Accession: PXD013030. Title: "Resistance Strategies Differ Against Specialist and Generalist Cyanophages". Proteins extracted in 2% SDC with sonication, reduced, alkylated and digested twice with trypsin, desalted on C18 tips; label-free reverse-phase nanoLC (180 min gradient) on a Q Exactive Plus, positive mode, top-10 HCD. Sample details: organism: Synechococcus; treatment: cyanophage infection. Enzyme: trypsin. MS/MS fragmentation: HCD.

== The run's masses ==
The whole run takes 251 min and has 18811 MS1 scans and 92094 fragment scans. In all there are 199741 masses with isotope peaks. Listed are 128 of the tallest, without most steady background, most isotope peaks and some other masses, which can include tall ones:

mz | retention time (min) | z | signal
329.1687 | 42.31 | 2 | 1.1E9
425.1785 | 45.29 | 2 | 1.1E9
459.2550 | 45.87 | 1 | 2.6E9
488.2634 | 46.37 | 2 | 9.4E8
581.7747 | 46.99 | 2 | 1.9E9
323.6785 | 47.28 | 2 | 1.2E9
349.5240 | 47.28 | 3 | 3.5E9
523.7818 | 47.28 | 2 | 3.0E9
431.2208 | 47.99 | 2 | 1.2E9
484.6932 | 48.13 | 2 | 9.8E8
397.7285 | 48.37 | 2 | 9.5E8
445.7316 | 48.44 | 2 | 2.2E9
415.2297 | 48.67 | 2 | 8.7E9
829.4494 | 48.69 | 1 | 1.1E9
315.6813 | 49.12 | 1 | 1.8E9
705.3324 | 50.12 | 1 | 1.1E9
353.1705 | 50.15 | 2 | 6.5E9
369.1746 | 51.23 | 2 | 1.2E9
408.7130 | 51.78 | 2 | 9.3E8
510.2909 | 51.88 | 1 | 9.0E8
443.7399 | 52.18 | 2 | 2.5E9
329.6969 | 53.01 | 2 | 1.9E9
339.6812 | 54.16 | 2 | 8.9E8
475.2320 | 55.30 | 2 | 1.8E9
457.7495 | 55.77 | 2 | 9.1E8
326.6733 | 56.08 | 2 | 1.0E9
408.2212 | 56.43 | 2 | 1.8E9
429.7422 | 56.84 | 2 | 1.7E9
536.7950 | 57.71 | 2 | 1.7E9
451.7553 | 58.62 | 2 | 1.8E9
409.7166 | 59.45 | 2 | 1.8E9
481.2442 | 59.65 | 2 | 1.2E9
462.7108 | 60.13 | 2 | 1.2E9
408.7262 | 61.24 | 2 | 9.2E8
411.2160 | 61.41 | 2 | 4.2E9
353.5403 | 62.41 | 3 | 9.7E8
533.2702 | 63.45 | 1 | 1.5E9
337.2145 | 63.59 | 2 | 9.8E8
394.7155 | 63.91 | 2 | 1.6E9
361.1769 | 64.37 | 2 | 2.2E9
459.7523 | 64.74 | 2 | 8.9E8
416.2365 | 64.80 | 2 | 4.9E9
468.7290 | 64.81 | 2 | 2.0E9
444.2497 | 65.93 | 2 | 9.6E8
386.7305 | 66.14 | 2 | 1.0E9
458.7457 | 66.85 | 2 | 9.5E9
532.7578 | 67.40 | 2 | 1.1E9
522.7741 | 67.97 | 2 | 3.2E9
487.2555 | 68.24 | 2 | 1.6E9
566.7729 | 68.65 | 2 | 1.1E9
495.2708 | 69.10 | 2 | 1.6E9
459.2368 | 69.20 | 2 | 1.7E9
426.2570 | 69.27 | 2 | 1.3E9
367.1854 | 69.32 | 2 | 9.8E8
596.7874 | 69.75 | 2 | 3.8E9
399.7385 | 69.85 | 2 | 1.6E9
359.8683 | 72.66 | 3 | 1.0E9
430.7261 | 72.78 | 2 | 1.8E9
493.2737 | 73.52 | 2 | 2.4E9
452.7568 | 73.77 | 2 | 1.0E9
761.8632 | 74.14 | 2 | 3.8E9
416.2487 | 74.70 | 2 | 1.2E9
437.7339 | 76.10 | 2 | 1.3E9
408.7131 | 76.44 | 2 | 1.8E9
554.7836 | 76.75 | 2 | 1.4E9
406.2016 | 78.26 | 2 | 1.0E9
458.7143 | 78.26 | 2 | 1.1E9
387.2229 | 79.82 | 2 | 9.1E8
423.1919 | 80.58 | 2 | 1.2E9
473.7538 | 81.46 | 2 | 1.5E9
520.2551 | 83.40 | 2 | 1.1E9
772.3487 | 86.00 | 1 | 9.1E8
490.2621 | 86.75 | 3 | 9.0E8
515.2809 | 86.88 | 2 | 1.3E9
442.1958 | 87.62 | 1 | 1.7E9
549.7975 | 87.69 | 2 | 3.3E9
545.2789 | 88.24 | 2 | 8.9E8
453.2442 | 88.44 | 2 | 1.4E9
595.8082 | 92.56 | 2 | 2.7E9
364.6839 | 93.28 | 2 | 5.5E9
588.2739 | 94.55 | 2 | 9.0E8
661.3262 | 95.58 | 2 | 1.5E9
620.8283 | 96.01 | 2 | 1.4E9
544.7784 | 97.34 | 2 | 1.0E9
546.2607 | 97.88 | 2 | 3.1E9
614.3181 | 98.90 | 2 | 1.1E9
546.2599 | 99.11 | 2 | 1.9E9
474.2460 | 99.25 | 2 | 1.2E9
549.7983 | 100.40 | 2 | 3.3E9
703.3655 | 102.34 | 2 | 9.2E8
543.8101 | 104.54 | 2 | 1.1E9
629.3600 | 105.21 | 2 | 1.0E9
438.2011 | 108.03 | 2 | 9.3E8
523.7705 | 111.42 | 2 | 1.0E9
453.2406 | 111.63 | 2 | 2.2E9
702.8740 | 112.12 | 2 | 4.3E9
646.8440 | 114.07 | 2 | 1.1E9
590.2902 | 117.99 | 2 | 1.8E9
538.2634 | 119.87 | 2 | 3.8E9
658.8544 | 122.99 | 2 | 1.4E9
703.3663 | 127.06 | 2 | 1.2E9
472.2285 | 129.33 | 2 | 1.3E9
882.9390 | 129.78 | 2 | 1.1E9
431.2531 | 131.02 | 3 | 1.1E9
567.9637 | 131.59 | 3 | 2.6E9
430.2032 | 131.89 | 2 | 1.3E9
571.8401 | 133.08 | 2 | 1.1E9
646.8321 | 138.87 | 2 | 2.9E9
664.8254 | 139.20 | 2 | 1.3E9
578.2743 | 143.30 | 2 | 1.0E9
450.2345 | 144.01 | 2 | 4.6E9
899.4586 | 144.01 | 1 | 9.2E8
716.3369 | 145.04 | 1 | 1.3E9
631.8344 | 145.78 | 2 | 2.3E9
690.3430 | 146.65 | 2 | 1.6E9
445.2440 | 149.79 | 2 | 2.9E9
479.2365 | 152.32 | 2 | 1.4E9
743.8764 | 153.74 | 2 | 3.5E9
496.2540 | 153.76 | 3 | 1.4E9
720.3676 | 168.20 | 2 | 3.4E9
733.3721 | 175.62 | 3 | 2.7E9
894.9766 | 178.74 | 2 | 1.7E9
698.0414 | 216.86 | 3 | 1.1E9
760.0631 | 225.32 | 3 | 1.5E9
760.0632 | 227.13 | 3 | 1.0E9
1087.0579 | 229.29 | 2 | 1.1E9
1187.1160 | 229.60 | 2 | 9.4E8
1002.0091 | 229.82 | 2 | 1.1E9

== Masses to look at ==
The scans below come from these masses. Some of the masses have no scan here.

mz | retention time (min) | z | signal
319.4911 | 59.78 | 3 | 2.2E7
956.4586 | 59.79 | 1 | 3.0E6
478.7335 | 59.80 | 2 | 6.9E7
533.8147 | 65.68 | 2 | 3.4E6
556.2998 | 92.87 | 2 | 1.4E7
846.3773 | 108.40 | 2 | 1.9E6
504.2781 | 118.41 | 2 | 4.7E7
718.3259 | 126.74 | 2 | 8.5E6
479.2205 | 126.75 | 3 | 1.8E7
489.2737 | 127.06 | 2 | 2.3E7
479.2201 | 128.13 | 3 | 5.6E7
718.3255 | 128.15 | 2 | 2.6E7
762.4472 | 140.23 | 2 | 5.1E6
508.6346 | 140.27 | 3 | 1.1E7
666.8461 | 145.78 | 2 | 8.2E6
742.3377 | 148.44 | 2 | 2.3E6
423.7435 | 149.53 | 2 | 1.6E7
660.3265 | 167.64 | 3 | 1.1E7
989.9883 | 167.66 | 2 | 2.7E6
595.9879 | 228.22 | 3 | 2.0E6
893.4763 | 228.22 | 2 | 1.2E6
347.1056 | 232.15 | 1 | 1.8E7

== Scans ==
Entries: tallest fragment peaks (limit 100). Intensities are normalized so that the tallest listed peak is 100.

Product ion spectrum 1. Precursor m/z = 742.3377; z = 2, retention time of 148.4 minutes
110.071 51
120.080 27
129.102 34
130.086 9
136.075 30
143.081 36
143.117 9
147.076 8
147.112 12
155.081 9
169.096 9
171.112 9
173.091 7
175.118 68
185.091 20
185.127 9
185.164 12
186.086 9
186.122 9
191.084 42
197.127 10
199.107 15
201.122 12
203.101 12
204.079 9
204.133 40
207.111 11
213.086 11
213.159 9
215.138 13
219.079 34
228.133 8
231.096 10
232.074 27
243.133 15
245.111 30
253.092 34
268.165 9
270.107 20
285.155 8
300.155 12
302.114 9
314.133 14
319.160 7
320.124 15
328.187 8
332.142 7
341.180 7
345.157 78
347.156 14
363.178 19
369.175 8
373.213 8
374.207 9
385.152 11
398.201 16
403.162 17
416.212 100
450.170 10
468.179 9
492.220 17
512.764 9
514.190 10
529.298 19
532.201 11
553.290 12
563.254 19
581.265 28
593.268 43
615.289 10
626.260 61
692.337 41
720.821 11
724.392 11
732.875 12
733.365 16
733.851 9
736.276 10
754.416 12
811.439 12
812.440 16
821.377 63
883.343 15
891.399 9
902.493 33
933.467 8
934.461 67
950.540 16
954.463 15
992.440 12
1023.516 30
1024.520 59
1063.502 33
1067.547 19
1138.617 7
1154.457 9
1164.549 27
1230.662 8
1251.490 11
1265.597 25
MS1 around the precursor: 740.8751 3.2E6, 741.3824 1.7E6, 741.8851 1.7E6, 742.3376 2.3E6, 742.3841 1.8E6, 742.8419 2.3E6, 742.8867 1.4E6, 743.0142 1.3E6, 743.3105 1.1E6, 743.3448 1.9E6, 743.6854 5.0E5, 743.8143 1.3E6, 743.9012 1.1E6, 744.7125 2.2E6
Possible peptides:
  SMTTELEVTEGMR [0.99]
Explained peaks: [(175.12, "y1"), (191.08, "a2"), (219.08, "b2"), (302.11, "b3-H2O"), (314.13, "internal-TTE-H2O"), (320.12, "b3"), (332.14, "internal-TTE"), (363.18, "y3"), (403.16, "b4-H2O"), (492.22, "y4"), (532.20, "b5-H2O"), (593.27, "y5"), (692.34, "y6"), (821.38, "y7"), (891.40, "b8"), (934.46, "y8"), (1063.50, "y9"), (1164.55, "y10"), (1265.60, "y11")]

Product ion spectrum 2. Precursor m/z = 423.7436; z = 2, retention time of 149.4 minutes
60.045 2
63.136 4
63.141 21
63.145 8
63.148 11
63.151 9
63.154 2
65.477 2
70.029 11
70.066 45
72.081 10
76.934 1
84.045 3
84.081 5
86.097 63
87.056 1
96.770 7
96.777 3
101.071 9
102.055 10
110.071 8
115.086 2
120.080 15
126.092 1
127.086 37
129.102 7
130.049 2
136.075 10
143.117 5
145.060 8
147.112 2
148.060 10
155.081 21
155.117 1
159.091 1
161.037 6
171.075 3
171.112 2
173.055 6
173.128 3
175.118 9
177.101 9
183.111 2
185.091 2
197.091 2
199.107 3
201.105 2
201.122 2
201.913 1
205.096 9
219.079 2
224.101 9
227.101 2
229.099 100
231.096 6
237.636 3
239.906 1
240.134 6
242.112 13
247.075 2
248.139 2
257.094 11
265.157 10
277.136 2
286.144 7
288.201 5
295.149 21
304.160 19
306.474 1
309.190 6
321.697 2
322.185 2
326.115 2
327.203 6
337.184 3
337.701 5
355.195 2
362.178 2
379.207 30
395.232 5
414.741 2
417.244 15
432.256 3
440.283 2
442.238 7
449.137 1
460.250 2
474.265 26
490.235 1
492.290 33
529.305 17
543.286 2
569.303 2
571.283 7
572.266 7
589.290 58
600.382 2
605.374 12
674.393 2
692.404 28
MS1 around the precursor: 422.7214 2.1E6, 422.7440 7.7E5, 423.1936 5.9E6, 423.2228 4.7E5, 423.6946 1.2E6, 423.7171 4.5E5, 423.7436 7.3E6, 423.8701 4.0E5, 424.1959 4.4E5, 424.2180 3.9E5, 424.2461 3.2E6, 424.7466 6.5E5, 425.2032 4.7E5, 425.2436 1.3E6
Possible peptides:
  GPSLLGFR [0.99]
Explained peaks: [(60.05, "imm S"), (70.07, "imm P"), (86.10, "imm L/I"), (120.08, "imm F"), (127.09, "a2"), (155.08, "b2"), (175.12, "y1"), (224.10, "b3-H2O"), (242.11, "b3"), (322.19, "y2"), (327.20, "a4"), (337.18, "b4-H2O"), (337.70, "y6-H2O 2+"), (355.20, "b4"), (362.18, "y3-NH3"), (379.21, "y3"), (395.23, "y7 2+"), (414.74, "prec-H2O 2+"), (492.29, "y4"), (605.37, "y5"), (674.39, "y6-H2O"), (692.40, "y6")]

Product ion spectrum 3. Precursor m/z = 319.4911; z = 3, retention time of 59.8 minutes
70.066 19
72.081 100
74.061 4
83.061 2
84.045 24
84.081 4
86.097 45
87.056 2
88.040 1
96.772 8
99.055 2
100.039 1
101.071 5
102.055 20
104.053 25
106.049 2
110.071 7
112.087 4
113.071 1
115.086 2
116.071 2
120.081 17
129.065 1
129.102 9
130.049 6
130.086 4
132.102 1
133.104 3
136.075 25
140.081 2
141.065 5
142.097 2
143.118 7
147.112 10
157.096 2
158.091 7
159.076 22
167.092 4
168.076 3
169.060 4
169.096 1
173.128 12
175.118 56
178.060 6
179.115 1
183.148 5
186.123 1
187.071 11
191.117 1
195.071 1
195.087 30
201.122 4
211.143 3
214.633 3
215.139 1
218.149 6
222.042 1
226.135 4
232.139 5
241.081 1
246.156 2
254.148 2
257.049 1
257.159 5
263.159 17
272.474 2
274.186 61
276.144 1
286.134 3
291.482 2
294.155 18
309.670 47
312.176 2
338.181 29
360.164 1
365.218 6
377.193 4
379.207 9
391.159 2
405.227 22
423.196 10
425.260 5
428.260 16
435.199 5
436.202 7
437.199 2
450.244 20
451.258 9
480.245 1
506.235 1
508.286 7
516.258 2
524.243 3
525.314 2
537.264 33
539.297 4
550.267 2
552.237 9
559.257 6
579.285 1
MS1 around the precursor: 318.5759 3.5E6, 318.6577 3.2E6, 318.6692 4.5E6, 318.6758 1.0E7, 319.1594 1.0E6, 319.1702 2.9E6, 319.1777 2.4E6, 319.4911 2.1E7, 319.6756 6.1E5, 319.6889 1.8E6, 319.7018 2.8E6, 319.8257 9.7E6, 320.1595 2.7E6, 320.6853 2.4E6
Possible peptides:
  GHVEEMVR [0.99]
Explained peaks: [(72.08, "imm V"), (84.05, "imm E-H2O"), (102.06, "imm E"), (104.05, "imm M"), (110.07, "imm H"), (112.09, "imm R-NH3"), (158.09, "y1-NH3"), (167.09, "a2"), (175.12, "y1"), (195.09, "b2"), (257.16, "y2-NH3"), (274.19, "y2"), (276.14, "b3-H2O"), (294.16, "b3"), (405.23, "y3"), (423.20, "b4"), (516.26, "y4-H2O"), (524.24, "a5"), (552.24, "b5")]

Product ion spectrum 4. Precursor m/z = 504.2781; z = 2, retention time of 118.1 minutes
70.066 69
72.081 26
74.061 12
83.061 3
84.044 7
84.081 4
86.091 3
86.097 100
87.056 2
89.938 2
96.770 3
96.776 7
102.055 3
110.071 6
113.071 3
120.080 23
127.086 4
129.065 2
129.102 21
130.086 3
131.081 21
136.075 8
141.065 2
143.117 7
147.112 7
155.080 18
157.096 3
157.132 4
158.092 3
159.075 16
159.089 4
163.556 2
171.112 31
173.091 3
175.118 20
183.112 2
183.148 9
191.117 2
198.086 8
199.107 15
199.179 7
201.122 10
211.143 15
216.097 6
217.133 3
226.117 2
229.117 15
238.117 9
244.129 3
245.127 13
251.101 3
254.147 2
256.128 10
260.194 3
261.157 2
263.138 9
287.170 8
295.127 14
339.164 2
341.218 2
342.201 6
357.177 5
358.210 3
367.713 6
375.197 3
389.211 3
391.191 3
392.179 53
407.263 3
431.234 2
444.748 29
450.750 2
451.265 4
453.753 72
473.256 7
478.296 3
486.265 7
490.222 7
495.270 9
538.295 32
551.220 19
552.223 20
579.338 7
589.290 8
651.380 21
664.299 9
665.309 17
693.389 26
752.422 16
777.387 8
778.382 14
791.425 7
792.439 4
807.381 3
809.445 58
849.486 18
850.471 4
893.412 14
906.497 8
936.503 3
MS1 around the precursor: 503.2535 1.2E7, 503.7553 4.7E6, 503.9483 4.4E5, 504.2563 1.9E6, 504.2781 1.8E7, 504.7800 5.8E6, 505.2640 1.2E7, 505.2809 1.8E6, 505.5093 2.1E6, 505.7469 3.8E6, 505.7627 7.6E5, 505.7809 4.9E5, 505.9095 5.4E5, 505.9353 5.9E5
Possible peptides:
  TPGTISLYR [0.99]
Explained peaks: [(70.07, "imm P"), (74.06, "a1"), (86.10, "imm L/I"), (127.09, "internal-PG-CO"), (131.08, "internal-GT-CO"), (136.08, "imm Y"), (141.07, "internal-GT-H2O"), (155.08, "internal-PG"), (158.09, "y1-NH3"), (159.08, "internal-GT"), (171.11, "a2"), (175.12, "y1"), (183.11, "internal-IS-H2O"), (199.11, "b2"), (201.12, "internal-IS"), (238.12, "b3-H2O"), (256.13, "b3"), (339.16, "b4-H2O"), (357.18, "b4"), (367.71, "y6-H2O 2+"), (444.75, "y8-H2O 2+"), (451.27, "y3"), (453.75, "y8 2+"), (495.27, "prec-H2O 2+"), (538.30, "y4"), (651.38, "y5"), (752.42, "y6"), (809.45, "y7"), (906.50, "y8")]

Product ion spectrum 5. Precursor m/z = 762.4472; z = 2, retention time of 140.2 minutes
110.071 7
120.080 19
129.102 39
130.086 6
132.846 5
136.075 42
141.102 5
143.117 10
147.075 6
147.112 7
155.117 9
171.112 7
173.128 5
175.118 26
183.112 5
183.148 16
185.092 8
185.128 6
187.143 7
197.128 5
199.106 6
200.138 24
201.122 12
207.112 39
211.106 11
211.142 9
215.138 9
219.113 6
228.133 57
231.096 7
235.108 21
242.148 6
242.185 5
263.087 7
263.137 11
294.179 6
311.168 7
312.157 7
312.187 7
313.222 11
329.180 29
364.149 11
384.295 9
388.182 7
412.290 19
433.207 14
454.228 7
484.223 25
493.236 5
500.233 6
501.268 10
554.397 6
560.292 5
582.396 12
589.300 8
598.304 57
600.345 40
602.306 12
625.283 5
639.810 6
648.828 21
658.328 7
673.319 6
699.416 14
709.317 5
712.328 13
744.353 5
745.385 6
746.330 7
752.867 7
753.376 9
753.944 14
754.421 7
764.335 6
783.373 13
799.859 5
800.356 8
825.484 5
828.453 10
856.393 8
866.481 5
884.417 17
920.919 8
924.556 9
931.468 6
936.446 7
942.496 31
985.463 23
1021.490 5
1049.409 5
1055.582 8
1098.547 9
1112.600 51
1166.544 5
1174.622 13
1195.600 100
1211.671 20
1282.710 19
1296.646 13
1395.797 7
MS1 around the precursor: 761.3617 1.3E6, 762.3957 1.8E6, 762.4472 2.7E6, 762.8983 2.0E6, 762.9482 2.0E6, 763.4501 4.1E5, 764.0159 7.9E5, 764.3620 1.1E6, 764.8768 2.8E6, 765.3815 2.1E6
Possible peptides:
  KLAVGINEVPSGLAR [0.99]
Explained peaks: [(175.12, "y1"), (228.13, "internal-AVG"), (242.15, "internal-GLA"), (242.19, "b2"), (313.22, "b3"), (329.18, "internal-SGLA"), (384.30, "a4"), (412.29, "b4"), (554.40, "a6"), (582.40, "b6"), (600.35, "y6"), (699.42, "y7"), (753.94, "prec-NH3 2+"), (825.48, "b8"), (828.45, "y8"), (924.56, "b9"), (942.50, "y9"), (1055.58, "y10"), (1112.60, "y11"), (1211.67, "y12"), (1282.71, "y13"), (1395.80, "y14")]

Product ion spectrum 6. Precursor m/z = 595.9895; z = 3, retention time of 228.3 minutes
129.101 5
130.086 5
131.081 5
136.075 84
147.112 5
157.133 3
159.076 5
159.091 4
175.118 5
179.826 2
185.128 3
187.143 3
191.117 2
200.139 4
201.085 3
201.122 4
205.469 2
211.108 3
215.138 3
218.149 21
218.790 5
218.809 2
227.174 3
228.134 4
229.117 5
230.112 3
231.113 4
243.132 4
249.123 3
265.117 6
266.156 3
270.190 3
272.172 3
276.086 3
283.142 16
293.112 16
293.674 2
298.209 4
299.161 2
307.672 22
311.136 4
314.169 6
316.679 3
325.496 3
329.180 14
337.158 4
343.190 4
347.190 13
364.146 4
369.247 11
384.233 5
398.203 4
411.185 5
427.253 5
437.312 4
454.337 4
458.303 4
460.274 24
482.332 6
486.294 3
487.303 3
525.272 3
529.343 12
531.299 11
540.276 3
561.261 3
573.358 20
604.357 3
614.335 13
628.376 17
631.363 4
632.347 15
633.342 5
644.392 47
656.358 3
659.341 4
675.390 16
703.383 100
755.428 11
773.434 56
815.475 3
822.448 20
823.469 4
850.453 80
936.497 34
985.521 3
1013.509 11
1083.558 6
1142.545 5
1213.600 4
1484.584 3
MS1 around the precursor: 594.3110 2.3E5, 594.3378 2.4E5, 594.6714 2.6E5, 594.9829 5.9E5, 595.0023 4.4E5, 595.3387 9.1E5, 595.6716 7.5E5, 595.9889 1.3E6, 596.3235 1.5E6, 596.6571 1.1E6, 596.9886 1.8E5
Possible peptides:
  RLNFTAFYEALLEAK [0.99]
Explained peaks: [(129.10, "y1-H2O"), (130.09, "y1-NH3"), (136.08, "imm Y"), (147.11, "y1"), (157.13, "internal-AL-CO"), (185.13, "internal-AL"), (200.14, "y2-H2O"), (201.09, "internal-EA"), (201.12, "y2-NH3"), (215.14, "internal-LE-CO"), (218.15, "y2"), (227.17, "internal-LL"), (228.13, "internal-LN"), (231.11, "internal-FT-H2O"), (243.13, "internal-LE"), (249.12, "internal-FT"), (265.12, "internal-YE-CO"), (266.16, "b4 2+"), (270.19, "b2"), (283.14, "internal-FY-CO"), (293.11, "internal-YE"), (298.21, "internal-ALL"), (307.67, "b5-H2O 2+"), (311.14, "internal-FY"), (314.17, "internal-EAL"), (316.68, "b5 2+"), (329.18, "y3-H2O"), (343.19, "b6-H2O 2+"), (347.19, "y3"), (364.15, "internal-YEA"), (384.23, "b3"), (427.25, "internal-EALL"), (460.27, "y4"), (531.30, "b4"), (573.36, "y5"), (614.34, "b5-H2O"), (632.35, "b5"), (644.39, "y6"), (675.39, "a6"), (703.38, "b6"), (755.43, "y7-H2O"), (773.43, "y7"), (850.45, "b7"), (936.50, "y8"), (985.52, "a8"), (1013.51, "b8"), (1083.56, "y9"), (1142.55, "b9"), (1213.60, "b10")]

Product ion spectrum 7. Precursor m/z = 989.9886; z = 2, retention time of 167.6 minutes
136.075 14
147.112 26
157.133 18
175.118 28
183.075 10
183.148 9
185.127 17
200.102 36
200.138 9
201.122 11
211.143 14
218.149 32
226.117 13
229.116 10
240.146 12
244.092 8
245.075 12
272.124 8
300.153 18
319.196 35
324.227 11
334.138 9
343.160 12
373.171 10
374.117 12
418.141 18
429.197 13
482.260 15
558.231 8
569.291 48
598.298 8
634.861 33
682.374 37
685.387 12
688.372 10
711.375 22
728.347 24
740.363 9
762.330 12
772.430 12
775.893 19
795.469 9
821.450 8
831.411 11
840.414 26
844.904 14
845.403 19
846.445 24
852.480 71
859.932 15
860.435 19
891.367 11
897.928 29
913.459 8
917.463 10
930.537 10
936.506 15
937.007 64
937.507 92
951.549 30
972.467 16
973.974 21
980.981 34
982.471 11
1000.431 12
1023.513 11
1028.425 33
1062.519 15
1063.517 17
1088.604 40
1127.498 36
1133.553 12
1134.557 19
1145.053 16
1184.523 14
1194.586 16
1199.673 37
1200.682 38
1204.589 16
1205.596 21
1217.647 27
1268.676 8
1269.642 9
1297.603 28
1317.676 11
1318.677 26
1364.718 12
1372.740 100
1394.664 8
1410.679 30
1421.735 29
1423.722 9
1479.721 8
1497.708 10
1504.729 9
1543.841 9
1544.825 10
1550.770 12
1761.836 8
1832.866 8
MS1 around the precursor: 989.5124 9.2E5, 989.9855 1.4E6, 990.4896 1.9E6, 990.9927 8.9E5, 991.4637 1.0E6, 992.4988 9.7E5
Possible peptides:
  ALDEEGFEHVGIISYTAK [0.99]
Explained peaks: [(136.08, "imm Y"), (147.11, "y1"), (157.13, "a2"), (185.13, "b2"), (200.14, "y2-H2O"), (201.12, "y2-NH3"), (218.15, "y2"), (229.12, "internal-LD"), (245.08, "internal-DE"), (300.15, "b3"), (319.20, "y3"), (334.14, "internal-EGF"), (374.12, "internal-DEE"), (429.20, "b4"), (482.26, "y4"), (569.29, "y5"), (682.37, "y6"), (711.38, "y13 2+"), (740.36, "b14-H2O 2+"), (762.33, "b7"), (775.89, "y14 2+"), (831.41, "y15-H2O 2+"), (840.41, "y15 2+"), (852.48, "y8"), (891.37, "b8"), (897.93, "y16 2+"), (951.55, "y9"), (980.98, "prec-H2O 2+"), (1000.43, "a9"), (1028.43, "b9"), (1088.60, "y10"), (1127.50, "b10"), (1184.52, "b11"), (1217.65, "y11"), (1297.60, "b12"), (1364.72, "y12"), (1410.68, "b13"), (1421.74, "y13"), (1497.71, "b14"), (1550.77, "y14"), (1761.84, "b16"), (1832.87, "b17")]

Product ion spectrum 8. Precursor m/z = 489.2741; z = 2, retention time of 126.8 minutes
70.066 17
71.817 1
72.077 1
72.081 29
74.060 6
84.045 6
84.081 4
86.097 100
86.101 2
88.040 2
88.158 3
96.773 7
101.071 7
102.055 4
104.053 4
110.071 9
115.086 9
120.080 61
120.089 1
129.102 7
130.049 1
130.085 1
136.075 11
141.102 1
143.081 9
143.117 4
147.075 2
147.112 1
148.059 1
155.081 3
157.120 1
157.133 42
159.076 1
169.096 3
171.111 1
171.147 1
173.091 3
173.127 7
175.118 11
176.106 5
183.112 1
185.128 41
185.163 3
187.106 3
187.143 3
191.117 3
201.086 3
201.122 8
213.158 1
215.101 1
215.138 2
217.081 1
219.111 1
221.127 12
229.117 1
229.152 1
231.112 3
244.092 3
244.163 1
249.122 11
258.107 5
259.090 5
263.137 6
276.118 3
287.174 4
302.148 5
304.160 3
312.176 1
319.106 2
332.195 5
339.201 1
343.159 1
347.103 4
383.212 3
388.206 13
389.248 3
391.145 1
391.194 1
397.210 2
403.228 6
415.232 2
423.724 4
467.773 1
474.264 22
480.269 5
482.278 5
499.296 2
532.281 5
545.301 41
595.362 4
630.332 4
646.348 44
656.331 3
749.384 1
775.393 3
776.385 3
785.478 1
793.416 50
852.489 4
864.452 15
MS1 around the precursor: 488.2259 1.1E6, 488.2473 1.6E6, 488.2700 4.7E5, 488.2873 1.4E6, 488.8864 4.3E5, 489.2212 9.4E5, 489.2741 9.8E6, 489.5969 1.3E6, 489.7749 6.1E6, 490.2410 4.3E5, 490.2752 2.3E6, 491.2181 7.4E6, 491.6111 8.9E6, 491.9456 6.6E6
Possible peptides:
  LAFTAAVRE [0.99]
Explained peaks: [(72.08, "imm V"), (74.06, "imm T"), (84.05, "imm E-H2O"), (86.10, "imm L/I"), (102.06, "imm E"), (115.09, "internal-AA-CO"), (120.08, "imm F"), (130.05, "y1-H2O"), (143.08, "internal-AA"), (143.12, "internal-AV-CO"), (148.06, "y1"), (155.08, "internal-TA-H2O"), (157.13, "a2"), (171.11, "internal-AV"), (173.09, "internal-TA"), (185.13, "b2"), (191.12, "internal-AF-CO"), (219.11, "internal-AF"), (221.13, "internal-FT-CO"), (231.11, "internal-FT-H2O"), (249.12, "internal-FT"), (304.16, "y2"), (332.20, "b3"), (388.21, "y7-H2O 2+"), (391.19, "internal-AFTA"), (397.21, "y7 2+"), (403.23, "y3"), (415.23, "b4-H2O"), (423.72, "y8-H2O 2+"), (474.26, "y4"), (480.27, "prec-H2O 2+"), (545.30, "y5"), (646.35, "y6"), (776.39, "y7-NH3"), (793.42, "y7"), (864.45, "y8")]

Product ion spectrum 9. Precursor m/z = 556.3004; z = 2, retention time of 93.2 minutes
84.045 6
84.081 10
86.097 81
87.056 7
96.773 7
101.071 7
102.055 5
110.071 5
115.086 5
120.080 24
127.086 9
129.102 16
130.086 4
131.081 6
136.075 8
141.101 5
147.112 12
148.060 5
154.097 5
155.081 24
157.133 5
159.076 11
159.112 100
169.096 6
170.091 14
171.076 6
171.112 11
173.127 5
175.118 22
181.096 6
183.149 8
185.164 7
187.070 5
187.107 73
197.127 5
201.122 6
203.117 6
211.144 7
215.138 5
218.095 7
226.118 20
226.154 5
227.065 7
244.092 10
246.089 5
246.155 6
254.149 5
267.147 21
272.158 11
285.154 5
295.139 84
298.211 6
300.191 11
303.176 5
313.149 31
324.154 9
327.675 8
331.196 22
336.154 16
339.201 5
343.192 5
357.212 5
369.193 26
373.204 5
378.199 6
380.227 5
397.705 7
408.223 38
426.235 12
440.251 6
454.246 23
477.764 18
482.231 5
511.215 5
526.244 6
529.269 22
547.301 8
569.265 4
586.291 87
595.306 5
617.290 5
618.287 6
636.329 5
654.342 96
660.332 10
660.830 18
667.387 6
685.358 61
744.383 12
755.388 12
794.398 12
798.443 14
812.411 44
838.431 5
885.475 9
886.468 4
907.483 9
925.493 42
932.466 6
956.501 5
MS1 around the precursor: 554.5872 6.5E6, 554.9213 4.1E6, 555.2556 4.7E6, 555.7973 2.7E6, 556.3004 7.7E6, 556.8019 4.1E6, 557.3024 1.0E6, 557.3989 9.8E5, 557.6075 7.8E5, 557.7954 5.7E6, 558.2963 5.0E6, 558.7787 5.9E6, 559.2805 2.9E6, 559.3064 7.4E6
Possible peptides:
  SLVGTREH[Carbamidomethyl]R [0.60]
Explained peaks: [(84.05, "imm E-H2O"), (86.10, "imm L/I"), (102.06, "imm E"), (110.07, "imm H"), (173.13, "a2"), (175.12, "y1"), (201.12, "b2"), (300.19, "b3"), (327.68, "y4 2+"), (339.20, "b4-H2O"), (357.21, "b4"), (378.20, "y5 2+"), (397.71, "y6-H2O 2+"), (440.25, "b5-H2O"), (547.30, "prec-H2O 2+"), (636.33, "y4-H2O"), (654.34, "y4"), (755.39, "y5"), (794.40, "y6-H2O"), (812.41, "y6")]

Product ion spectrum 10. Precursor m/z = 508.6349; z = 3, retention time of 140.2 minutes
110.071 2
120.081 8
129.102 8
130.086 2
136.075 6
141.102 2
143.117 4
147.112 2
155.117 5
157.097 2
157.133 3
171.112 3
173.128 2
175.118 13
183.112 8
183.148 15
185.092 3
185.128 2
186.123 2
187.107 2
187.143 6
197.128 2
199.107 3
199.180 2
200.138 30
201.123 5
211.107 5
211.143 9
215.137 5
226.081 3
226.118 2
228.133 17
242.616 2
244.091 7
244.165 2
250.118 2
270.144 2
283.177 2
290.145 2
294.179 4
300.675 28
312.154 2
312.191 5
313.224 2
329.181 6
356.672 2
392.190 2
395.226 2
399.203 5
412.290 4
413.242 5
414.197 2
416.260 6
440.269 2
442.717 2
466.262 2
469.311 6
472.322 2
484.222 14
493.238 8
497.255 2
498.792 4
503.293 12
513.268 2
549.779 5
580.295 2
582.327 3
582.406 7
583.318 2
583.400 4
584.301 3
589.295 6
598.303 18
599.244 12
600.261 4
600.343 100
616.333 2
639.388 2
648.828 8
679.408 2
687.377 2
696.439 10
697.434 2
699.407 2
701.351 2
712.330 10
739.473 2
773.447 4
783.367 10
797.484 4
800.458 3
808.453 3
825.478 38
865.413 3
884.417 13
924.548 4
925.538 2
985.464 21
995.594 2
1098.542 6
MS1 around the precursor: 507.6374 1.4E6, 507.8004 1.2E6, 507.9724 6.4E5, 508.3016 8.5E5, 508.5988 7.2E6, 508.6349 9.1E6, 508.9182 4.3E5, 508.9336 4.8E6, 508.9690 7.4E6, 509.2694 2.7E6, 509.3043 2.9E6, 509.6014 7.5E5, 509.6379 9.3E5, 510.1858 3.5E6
Same neutral mass as scan 5, at another charge and at about the same time. Recurring here: that scan's b3, b4, b8, b9, y1, y6 and y7.
Possible peptides:
  KLAVGINEVPSGLAR [0.98]
Explained peaks: [(175.12, "y1"), (228.13, "internal-AVG"), (300.68, "y6 2+"), (313.22, "b3"), (329.18, "internal-SGLA"), (412.29, "b4"), (413.24, "b8 2+"), (414.20, "internal-GINE"), (416.26, "y4"), (469.31, "b5"), (503.29, "y5"), (582.33, "y6-H2O"), (583.32, "y6-NH3"), (600.34, "y6"), (679.41, "b7-NH3"), (696.44, "b7"), (699.41, "y7"), (797.48, "a8"), (808.45, "b8-NH3"), (825.48, "b8"), (924.55, "b9")]

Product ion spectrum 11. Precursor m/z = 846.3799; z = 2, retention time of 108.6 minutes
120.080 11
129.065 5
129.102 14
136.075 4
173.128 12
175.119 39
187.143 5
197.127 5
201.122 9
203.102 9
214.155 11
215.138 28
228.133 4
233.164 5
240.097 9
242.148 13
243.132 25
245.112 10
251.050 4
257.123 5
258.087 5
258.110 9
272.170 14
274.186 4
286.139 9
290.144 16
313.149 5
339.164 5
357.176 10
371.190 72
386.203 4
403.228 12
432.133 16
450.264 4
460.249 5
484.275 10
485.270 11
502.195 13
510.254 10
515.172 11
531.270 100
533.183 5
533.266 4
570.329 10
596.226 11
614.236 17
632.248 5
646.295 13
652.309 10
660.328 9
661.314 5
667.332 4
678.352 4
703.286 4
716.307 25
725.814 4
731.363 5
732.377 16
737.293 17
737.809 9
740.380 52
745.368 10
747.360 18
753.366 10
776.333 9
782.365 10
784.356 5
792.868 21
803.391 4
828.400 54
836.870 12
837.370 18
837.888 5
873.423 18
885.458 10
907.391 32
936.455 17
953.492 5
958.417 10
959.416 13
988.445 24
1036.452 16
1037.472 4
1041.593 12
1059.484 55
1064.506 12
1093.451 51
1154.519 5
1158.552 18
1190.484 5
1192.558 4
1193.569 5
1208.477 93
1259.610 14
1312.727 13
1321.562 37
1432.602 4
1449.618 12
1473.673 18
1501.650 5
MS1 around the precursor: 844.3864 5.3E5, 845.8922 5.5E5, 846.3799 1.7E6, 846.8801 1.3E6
Possible peptides:
  LEQIDGEC[Carbamidomethyl]SEQIDR [0.99]
Explained peaks: [(175.12, "y1"), (215.14, "a2"), (243.13, "b2"), (286.14, "internal-IDG"), (290.14, "y2"), (357.18, "internal-QID"), (371.19, "b3"), (386.20, "y3-NH3"), (403.23, "y3"), (484.28, "b4"), (596.23, "y10-NH3 2+"), (660.33, "y5"), (716.31, "y12-H2O 2+"), (747.36, "y6"), (837.37, "prec-H2O 2+"), (907.39, "y7"), (1093.45, "y9"), (1208.48, "y10"), (1321.56, "y11"), (1432.60, "y12-NH3"), (1449.62, "y12")]

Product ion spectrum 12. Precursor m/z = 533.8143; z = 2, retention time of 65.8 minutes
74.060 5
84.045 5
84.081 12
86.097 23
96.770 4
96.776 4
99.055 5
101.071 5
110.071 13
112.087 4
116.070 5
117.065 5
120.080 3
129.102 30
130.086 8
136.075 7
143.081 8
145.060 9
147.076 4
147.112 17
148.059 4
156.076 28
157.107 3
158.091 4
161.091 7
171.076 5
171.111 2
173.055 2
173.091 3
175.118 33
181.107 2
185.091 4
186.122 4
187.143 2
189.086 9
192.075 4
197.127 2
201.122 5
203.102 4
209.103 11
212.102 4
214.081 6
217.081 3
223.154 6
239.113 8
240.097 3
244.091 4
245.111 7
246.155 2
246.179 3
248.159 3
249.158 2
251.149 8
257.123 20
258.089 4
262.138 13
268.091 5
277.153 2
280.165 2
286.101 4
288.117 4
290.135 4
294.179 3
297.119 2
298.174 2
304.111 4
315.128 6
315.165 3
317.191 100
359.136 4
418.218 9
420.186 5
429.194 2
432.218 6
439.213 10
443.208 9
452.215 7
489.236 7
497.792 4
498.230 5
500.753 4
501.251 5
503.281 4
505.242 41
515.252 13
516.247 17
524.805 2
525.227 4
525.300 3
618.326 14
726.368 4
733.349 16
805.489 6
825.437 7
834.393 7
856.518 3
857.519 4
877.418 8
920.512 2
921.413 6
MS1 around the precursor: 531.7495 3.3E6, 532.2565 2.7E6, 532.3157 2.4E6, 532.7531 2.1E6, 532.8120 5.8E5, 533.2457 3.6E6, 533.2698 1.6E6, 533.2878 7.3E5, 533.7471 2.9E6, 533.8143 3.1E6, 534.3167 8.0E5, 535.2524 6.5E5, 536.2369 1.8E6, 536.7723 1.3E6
Possible peptides:
  KLVHLVDDK [0.35]
Explained peaks: [(84.08, "imm K-NH3"), (86.10, "imm L/I"), (110.07, "imm H"), (129.10, "y1-H2O"), (130.09, "y1-NH3"), (147.11, "y1"), (245.11, "y2-NH3"), (262.14, "y2"), (524.81, "prec-H2O 2+"), (525.30, "prec-NH3 2+"), (726.37, "y6"), (805.49, "b7"), (825.44, "y7"), (920.51, "b8")]

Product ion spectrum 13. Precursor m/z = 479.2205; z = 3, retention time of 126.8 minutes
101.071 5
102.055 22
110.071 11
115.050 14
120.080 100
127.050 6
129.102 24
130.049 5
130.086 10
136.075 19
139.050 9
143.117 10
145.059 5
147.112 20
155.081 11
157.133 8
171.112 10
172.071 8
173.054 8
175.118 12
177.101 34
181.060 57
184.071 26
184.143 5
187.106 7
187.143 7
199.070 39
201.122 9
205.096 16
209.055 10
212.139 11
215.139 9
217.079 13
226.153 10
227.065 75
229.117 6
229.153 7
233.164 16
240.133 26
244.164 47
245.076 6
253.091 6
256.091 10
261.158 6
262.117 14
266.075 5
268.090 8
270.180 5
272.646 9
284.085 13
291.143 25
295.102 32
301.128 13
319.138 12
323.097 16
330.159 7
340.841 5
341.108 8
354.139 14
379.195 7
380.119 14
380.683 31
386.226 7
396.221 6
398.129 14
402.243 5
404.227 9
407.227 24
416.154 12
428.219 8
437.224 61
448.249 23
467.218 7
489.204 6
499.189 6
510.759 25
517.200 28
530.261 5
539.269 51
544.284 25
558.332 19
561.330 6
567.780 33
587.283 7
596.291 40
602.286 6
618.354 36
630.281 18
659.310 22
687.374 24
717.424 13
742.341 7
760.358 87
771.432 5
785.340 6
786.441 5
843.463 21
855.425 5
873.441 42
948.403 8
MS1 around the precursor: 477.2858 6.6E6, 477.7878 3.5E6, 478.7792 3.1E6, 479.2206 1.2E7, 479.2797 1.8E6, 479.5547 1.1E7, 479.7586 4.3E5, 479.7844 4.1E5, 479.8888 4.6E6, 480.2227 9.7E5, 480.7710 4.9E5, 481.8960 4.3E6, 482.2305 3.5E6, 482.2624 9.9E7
Possible peptides:
  EN[Deamidated]GGGFLTDHYPK [0.98]
Explained peaks: [(102.06, "a1"), (110.07, "imm H"), (115.05, "internal-GG"), (120.08, "imm F"), (129.10, "y1-H2O"), (130.09, "y1-NH3"), (136.08, "imm Y"), (145.06, "internal-N[Deamidated]G-CO"), (147.11, "y1"), (172.07, "internal-GGG"), (173.05, "internal-N[Deamidated]G"), (177.10, "internal-GF-CO"), (187.14, "internal-LT-CO"), (205.10, "internal-GF"), (215.14, "internal-LT"), (217.08, "a2"), (226.15, "y2-H2O"), (227.07, "b2-H2O"), (233.16, "internal-FL-CO"), (244.16, "y2"), (245.08, "b2"), (253.09, "internal-DH"), (261.16, "internal-FL"), (262.12, "internal-GGF"), (272.65, "y4 2+"), (284.09, "b3-H2O"), (301.13, "internal-HY"), (319.14, "internal-GGGF"), (330.16, "y5 2+"), (341.11, "b4-H2O"), (354.14, "internal-TDH"), (380.68, "y6 2+"), (398.13, "b5-H2O"), (407.23, "y3"), (416.15, "internal-DHY"), (428.22, "y7-H2O 2+"), (437.22, "y7 2+"), (510.76, "y8 2+"), (517.20, "internal-TDHY"), (530.26, "y9-H2O 2+"), (539.27, "y9 2+"), (544.28, "y4"), (567.78, "y10 2+"), (587.28, "y11-H2O 2+"), (596.29, "y11 2+"), (659.31, "y5"), (742.34, "y6-H2O"), (760.36, "y6"), (855.43, "y7-H2O"), (873.44, "y7")]

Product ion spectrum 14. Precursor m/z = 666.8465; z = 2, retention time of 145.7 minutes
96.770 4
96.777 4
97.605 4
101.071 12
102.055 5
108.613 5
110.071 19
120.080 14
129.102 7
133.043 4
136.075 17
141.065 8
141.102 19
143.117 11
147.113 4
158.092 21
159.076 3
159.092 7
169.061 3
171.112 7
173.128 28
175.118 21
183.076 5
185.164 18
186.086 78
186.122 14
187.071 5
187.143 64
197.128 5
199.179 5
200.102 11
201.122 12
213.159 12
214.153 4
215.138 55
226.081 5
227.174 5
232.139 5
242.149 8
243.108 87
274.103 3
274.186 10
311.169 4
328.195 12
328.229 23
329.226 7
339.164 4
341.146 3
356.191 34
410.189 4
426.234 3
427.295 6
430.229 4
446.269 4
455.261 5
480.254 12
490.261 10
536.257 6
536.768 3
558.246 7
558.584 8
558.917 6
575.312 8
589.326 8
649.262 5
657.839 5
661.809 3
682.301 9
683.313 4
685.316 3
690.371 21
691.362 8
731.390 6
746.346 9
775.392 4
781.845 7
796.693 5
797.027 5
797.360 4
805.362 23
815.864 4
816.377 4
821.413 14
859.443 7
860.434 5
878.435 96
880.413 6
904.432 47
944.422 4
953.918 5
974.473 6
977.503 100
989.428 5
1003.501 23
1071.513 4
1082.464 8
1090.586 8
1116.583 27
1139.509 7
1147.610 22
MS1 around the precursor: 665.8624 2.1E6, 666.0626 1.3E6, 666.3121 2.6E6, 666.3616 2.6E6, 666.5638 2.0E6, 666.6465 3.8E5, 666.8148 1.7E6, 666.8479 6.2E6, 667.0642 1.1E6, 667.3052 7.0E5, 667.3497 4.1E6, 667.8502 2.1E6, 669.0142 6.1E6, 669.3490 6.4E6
Possible peptides:
  NAGIVGMTVSEVR [0.99]
Explained peaks: [(102.06, "imm E"), (143.12, "internal-GI-CO"), (158.09, "a2"), (169.06, "b2-NH3"), (171.11, "internal-GI"), (173.13, "internal-TV-CO"), (175.12, "y1"), (185.16, "internal-IV-CO"), (186.09, "b2"), (201.12, "internal-TV"), (213.16, "internal-IV"), (226.08, "b3-NH3"), (242.15, "internal-AGI"), (243.11, "b3"), (274.19, "y2"), (328.20, "a4"), (339.16, "b4-NH3"), (356.19, "b4"), (455.26, "b5"), (480.25, "y9-H2O 2+"), (490.26, "y4"), (589.33, "y5"), (657.84, "prec-H2O 2+"), (690.37, "y6"), (821.41, "y7"), (878.44, "y8"), (977.50, "y9"), (1090.59, "y10"), (1147.61, "y11")]

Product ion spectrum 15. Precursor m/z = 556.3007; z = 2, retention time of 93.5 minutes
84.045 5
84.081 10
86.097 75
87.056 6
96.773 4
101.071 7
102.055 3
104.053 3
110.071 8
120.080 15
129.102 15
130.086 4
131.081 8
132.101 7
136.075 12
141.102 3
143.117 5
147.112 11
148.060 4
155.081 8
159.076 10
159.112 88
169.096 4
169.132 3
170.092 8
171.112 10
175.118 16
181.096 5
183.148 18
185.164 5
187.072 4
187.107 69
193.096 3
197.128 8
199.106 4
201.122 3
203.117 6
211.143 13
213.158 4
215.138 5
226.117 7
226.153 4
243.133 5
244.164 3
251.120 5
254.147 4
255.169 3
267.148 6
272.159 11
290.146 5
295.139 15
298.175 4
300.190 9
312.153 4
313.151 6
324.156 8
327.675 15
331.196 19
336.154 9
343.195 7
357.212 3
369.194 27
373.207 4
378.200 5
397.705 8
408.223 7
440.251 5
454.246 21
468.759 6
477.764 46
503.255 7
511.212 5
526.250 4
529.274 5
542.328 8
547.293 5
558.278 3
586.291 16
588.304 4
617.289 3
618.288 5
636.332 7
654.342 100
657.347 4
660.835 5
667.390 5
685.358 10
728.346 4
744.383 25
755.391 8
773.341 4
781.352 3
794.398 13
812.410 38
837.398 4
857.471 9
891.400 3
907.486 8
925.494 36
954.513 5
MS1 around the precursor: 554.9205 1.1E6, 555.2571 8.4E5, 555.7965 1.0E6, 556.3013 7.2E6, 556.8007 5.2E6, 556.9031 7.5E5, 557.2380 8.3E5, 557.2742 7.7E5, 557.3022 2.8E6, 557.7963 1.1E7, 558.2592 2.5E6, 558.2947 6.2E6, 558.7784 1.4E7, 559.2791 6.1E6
Possible peptides:
  SLVGTREH[Carbamidomethyl]R [0.40]
Explained peaks: [(84.05, "imm E-H2O"), (86.10, "imm L/I"), (102.06, "imm E"), (110.07, "imm H"), (175.12, "y1"), (201.12, "b2"), (300.19, "b3"), (327.68, "y4 2+"), (357.21, "b4"), (369.19, "y2"), (378.20, "y5 2+"), (397.71, "y6-H2O 2+"), (440.25, "b5-H2O"), (547.29, "prec-H2O 2+"), (636.33, "y4-H2O"), (654.34, "y4"), (755.39, "y5"), (794.40, "y6-H2O"), (812.41, "y6")]

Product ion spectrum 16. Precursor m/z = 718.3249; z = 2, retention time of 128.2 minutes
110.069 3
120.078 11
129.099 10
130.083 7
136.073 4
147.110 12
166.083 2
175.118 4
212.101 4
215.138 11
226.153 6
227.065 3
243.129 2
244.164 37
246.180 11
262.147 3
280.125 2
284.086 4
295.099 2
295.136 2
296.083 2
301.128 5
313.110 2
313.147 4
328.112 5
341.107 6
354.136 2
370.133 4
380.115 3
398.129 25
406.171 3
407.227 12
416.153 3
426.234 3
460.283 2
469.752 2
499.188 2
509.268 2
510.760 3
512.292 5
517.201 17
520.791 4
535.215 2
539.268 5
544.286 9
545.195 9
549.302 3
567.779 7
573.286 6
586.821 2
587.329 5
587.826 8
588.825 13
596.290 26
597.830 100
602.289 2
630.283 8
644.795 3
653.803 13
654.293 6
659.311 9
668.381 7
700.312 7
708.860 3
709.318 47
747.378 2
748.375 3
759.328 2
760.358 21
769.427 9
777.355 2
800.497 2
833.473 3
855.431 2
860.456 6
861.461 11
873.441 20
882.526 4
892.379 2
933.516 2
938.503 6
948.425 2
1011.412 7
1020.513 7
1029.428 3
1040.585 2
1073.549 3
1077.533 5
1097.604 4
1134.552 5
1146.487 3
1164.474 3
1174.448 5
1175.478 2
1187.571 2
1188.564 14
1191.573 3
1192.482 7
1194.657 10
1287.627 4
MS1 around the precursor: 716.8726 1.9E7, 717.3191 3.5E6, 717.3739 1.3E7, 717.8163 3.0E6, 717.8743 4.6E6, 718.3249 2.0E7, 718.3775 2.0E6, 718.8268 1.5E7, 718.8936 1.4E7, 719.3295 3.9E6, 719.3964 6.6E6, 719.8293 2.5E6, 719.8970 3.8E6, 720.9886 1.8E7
The same neutral mass as scan 13, at another charge. The peaks in common include that scan's y4, y5, y6, y7, y8 2+, y9 2+, y10 2+ and y11 2+.
Possible peptides:
  EN[Deamidated]GGGFLTDHYPK [0.99]
Explained peaks: [(110.07, "imm H"), (120.08, "imm F"), (130.08, "y1-NH3"), (136.07, "imm Y"), (147.11, "y1"), (215.14, "internal-LT"), (226.15, "y2-H2O"), (227.07, "b2-H2O"), (244.16, "y2"), (284.09, "b3-H2O"), (301.13, "internal-HY"), (341.11, "b4-H2O"), (354.14, "internal-TDH"), (398.13, "b5-H2O"), (407.23, "y3"), (416.15, "internal-DHY"), (510.76, "y8 2+"), (517.20, "internal-TDHY"), (539.27, "y9 2+"), (544.29, "y4"), (545.20, "b6-H2O"), (567.78, "y10 2+"), (596.29, "y11 2+"), (644.80, "y12-H2O 2+"), (653.80, "y12 2+"), (659.31, "y5"), (709.32, "prec-H2O 2+"), (759.33, "b8-H2O"), (760.36, "y6"), (855.43, "y7-H2O"), (873.44, "y7"), (1011.41, "b10-H2O"), (1020.51, "y8"), (1029.43, "b10"), (1077.53, "y9"), (1134.55, "y10"), (1191.57, "y11"), (1192.48, "b11")]

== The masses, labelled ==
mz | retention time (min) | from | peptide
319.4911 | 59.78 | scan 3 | GHVEEMVR
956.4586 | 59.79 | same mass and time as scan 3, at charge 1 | GHVEEMVR
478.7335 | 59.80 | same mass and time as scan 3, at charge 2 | GHVEEMVR
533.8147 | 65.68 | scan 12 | KLVHLVDDK (only a guess)
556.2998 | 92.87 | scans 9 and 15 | SLVGTREH[Carbamidomethyl]R (uncertain)
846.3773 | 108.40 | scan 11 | LEQIDGEC[Carbamidomethyl]SEQIDR
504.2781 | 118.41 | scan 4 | TPGTISLYR
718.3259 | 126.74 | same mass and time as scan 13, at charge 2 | EN[Deamidated]GGGFLTDHYPK
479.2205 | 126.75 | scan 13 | EN[Deamidated]GGGFLTDHYPK
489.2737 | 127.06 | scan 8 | LAFTAAVRE
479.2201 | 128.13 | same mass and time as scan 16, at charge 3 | EN[Deamidated]GGGFLTDHYPK
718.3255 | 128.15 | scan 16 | EN[Deamidated]GGGFLTDHYPK
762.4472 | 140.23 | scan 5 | KLAVGINEVPSGLAR
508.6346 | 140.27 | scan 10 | KLAVGINEVPSGLAR
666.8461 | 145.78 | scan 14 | NAGIVGMTVSEVR
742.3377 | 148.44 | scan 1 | SMTTELEVTEGMR
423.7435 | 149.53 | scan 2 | GPSLLGFR
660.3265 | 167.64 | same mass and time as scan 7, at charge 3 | ALDEEGFEHVGIISYTAK
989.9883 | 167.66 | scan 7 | ALDEEGFEHVGIISYTAK
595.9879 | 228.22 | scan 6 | RLNFTAFYEALLEAK
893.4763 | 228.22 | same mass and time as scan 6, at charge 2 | RLNFTAFYEALLEAK
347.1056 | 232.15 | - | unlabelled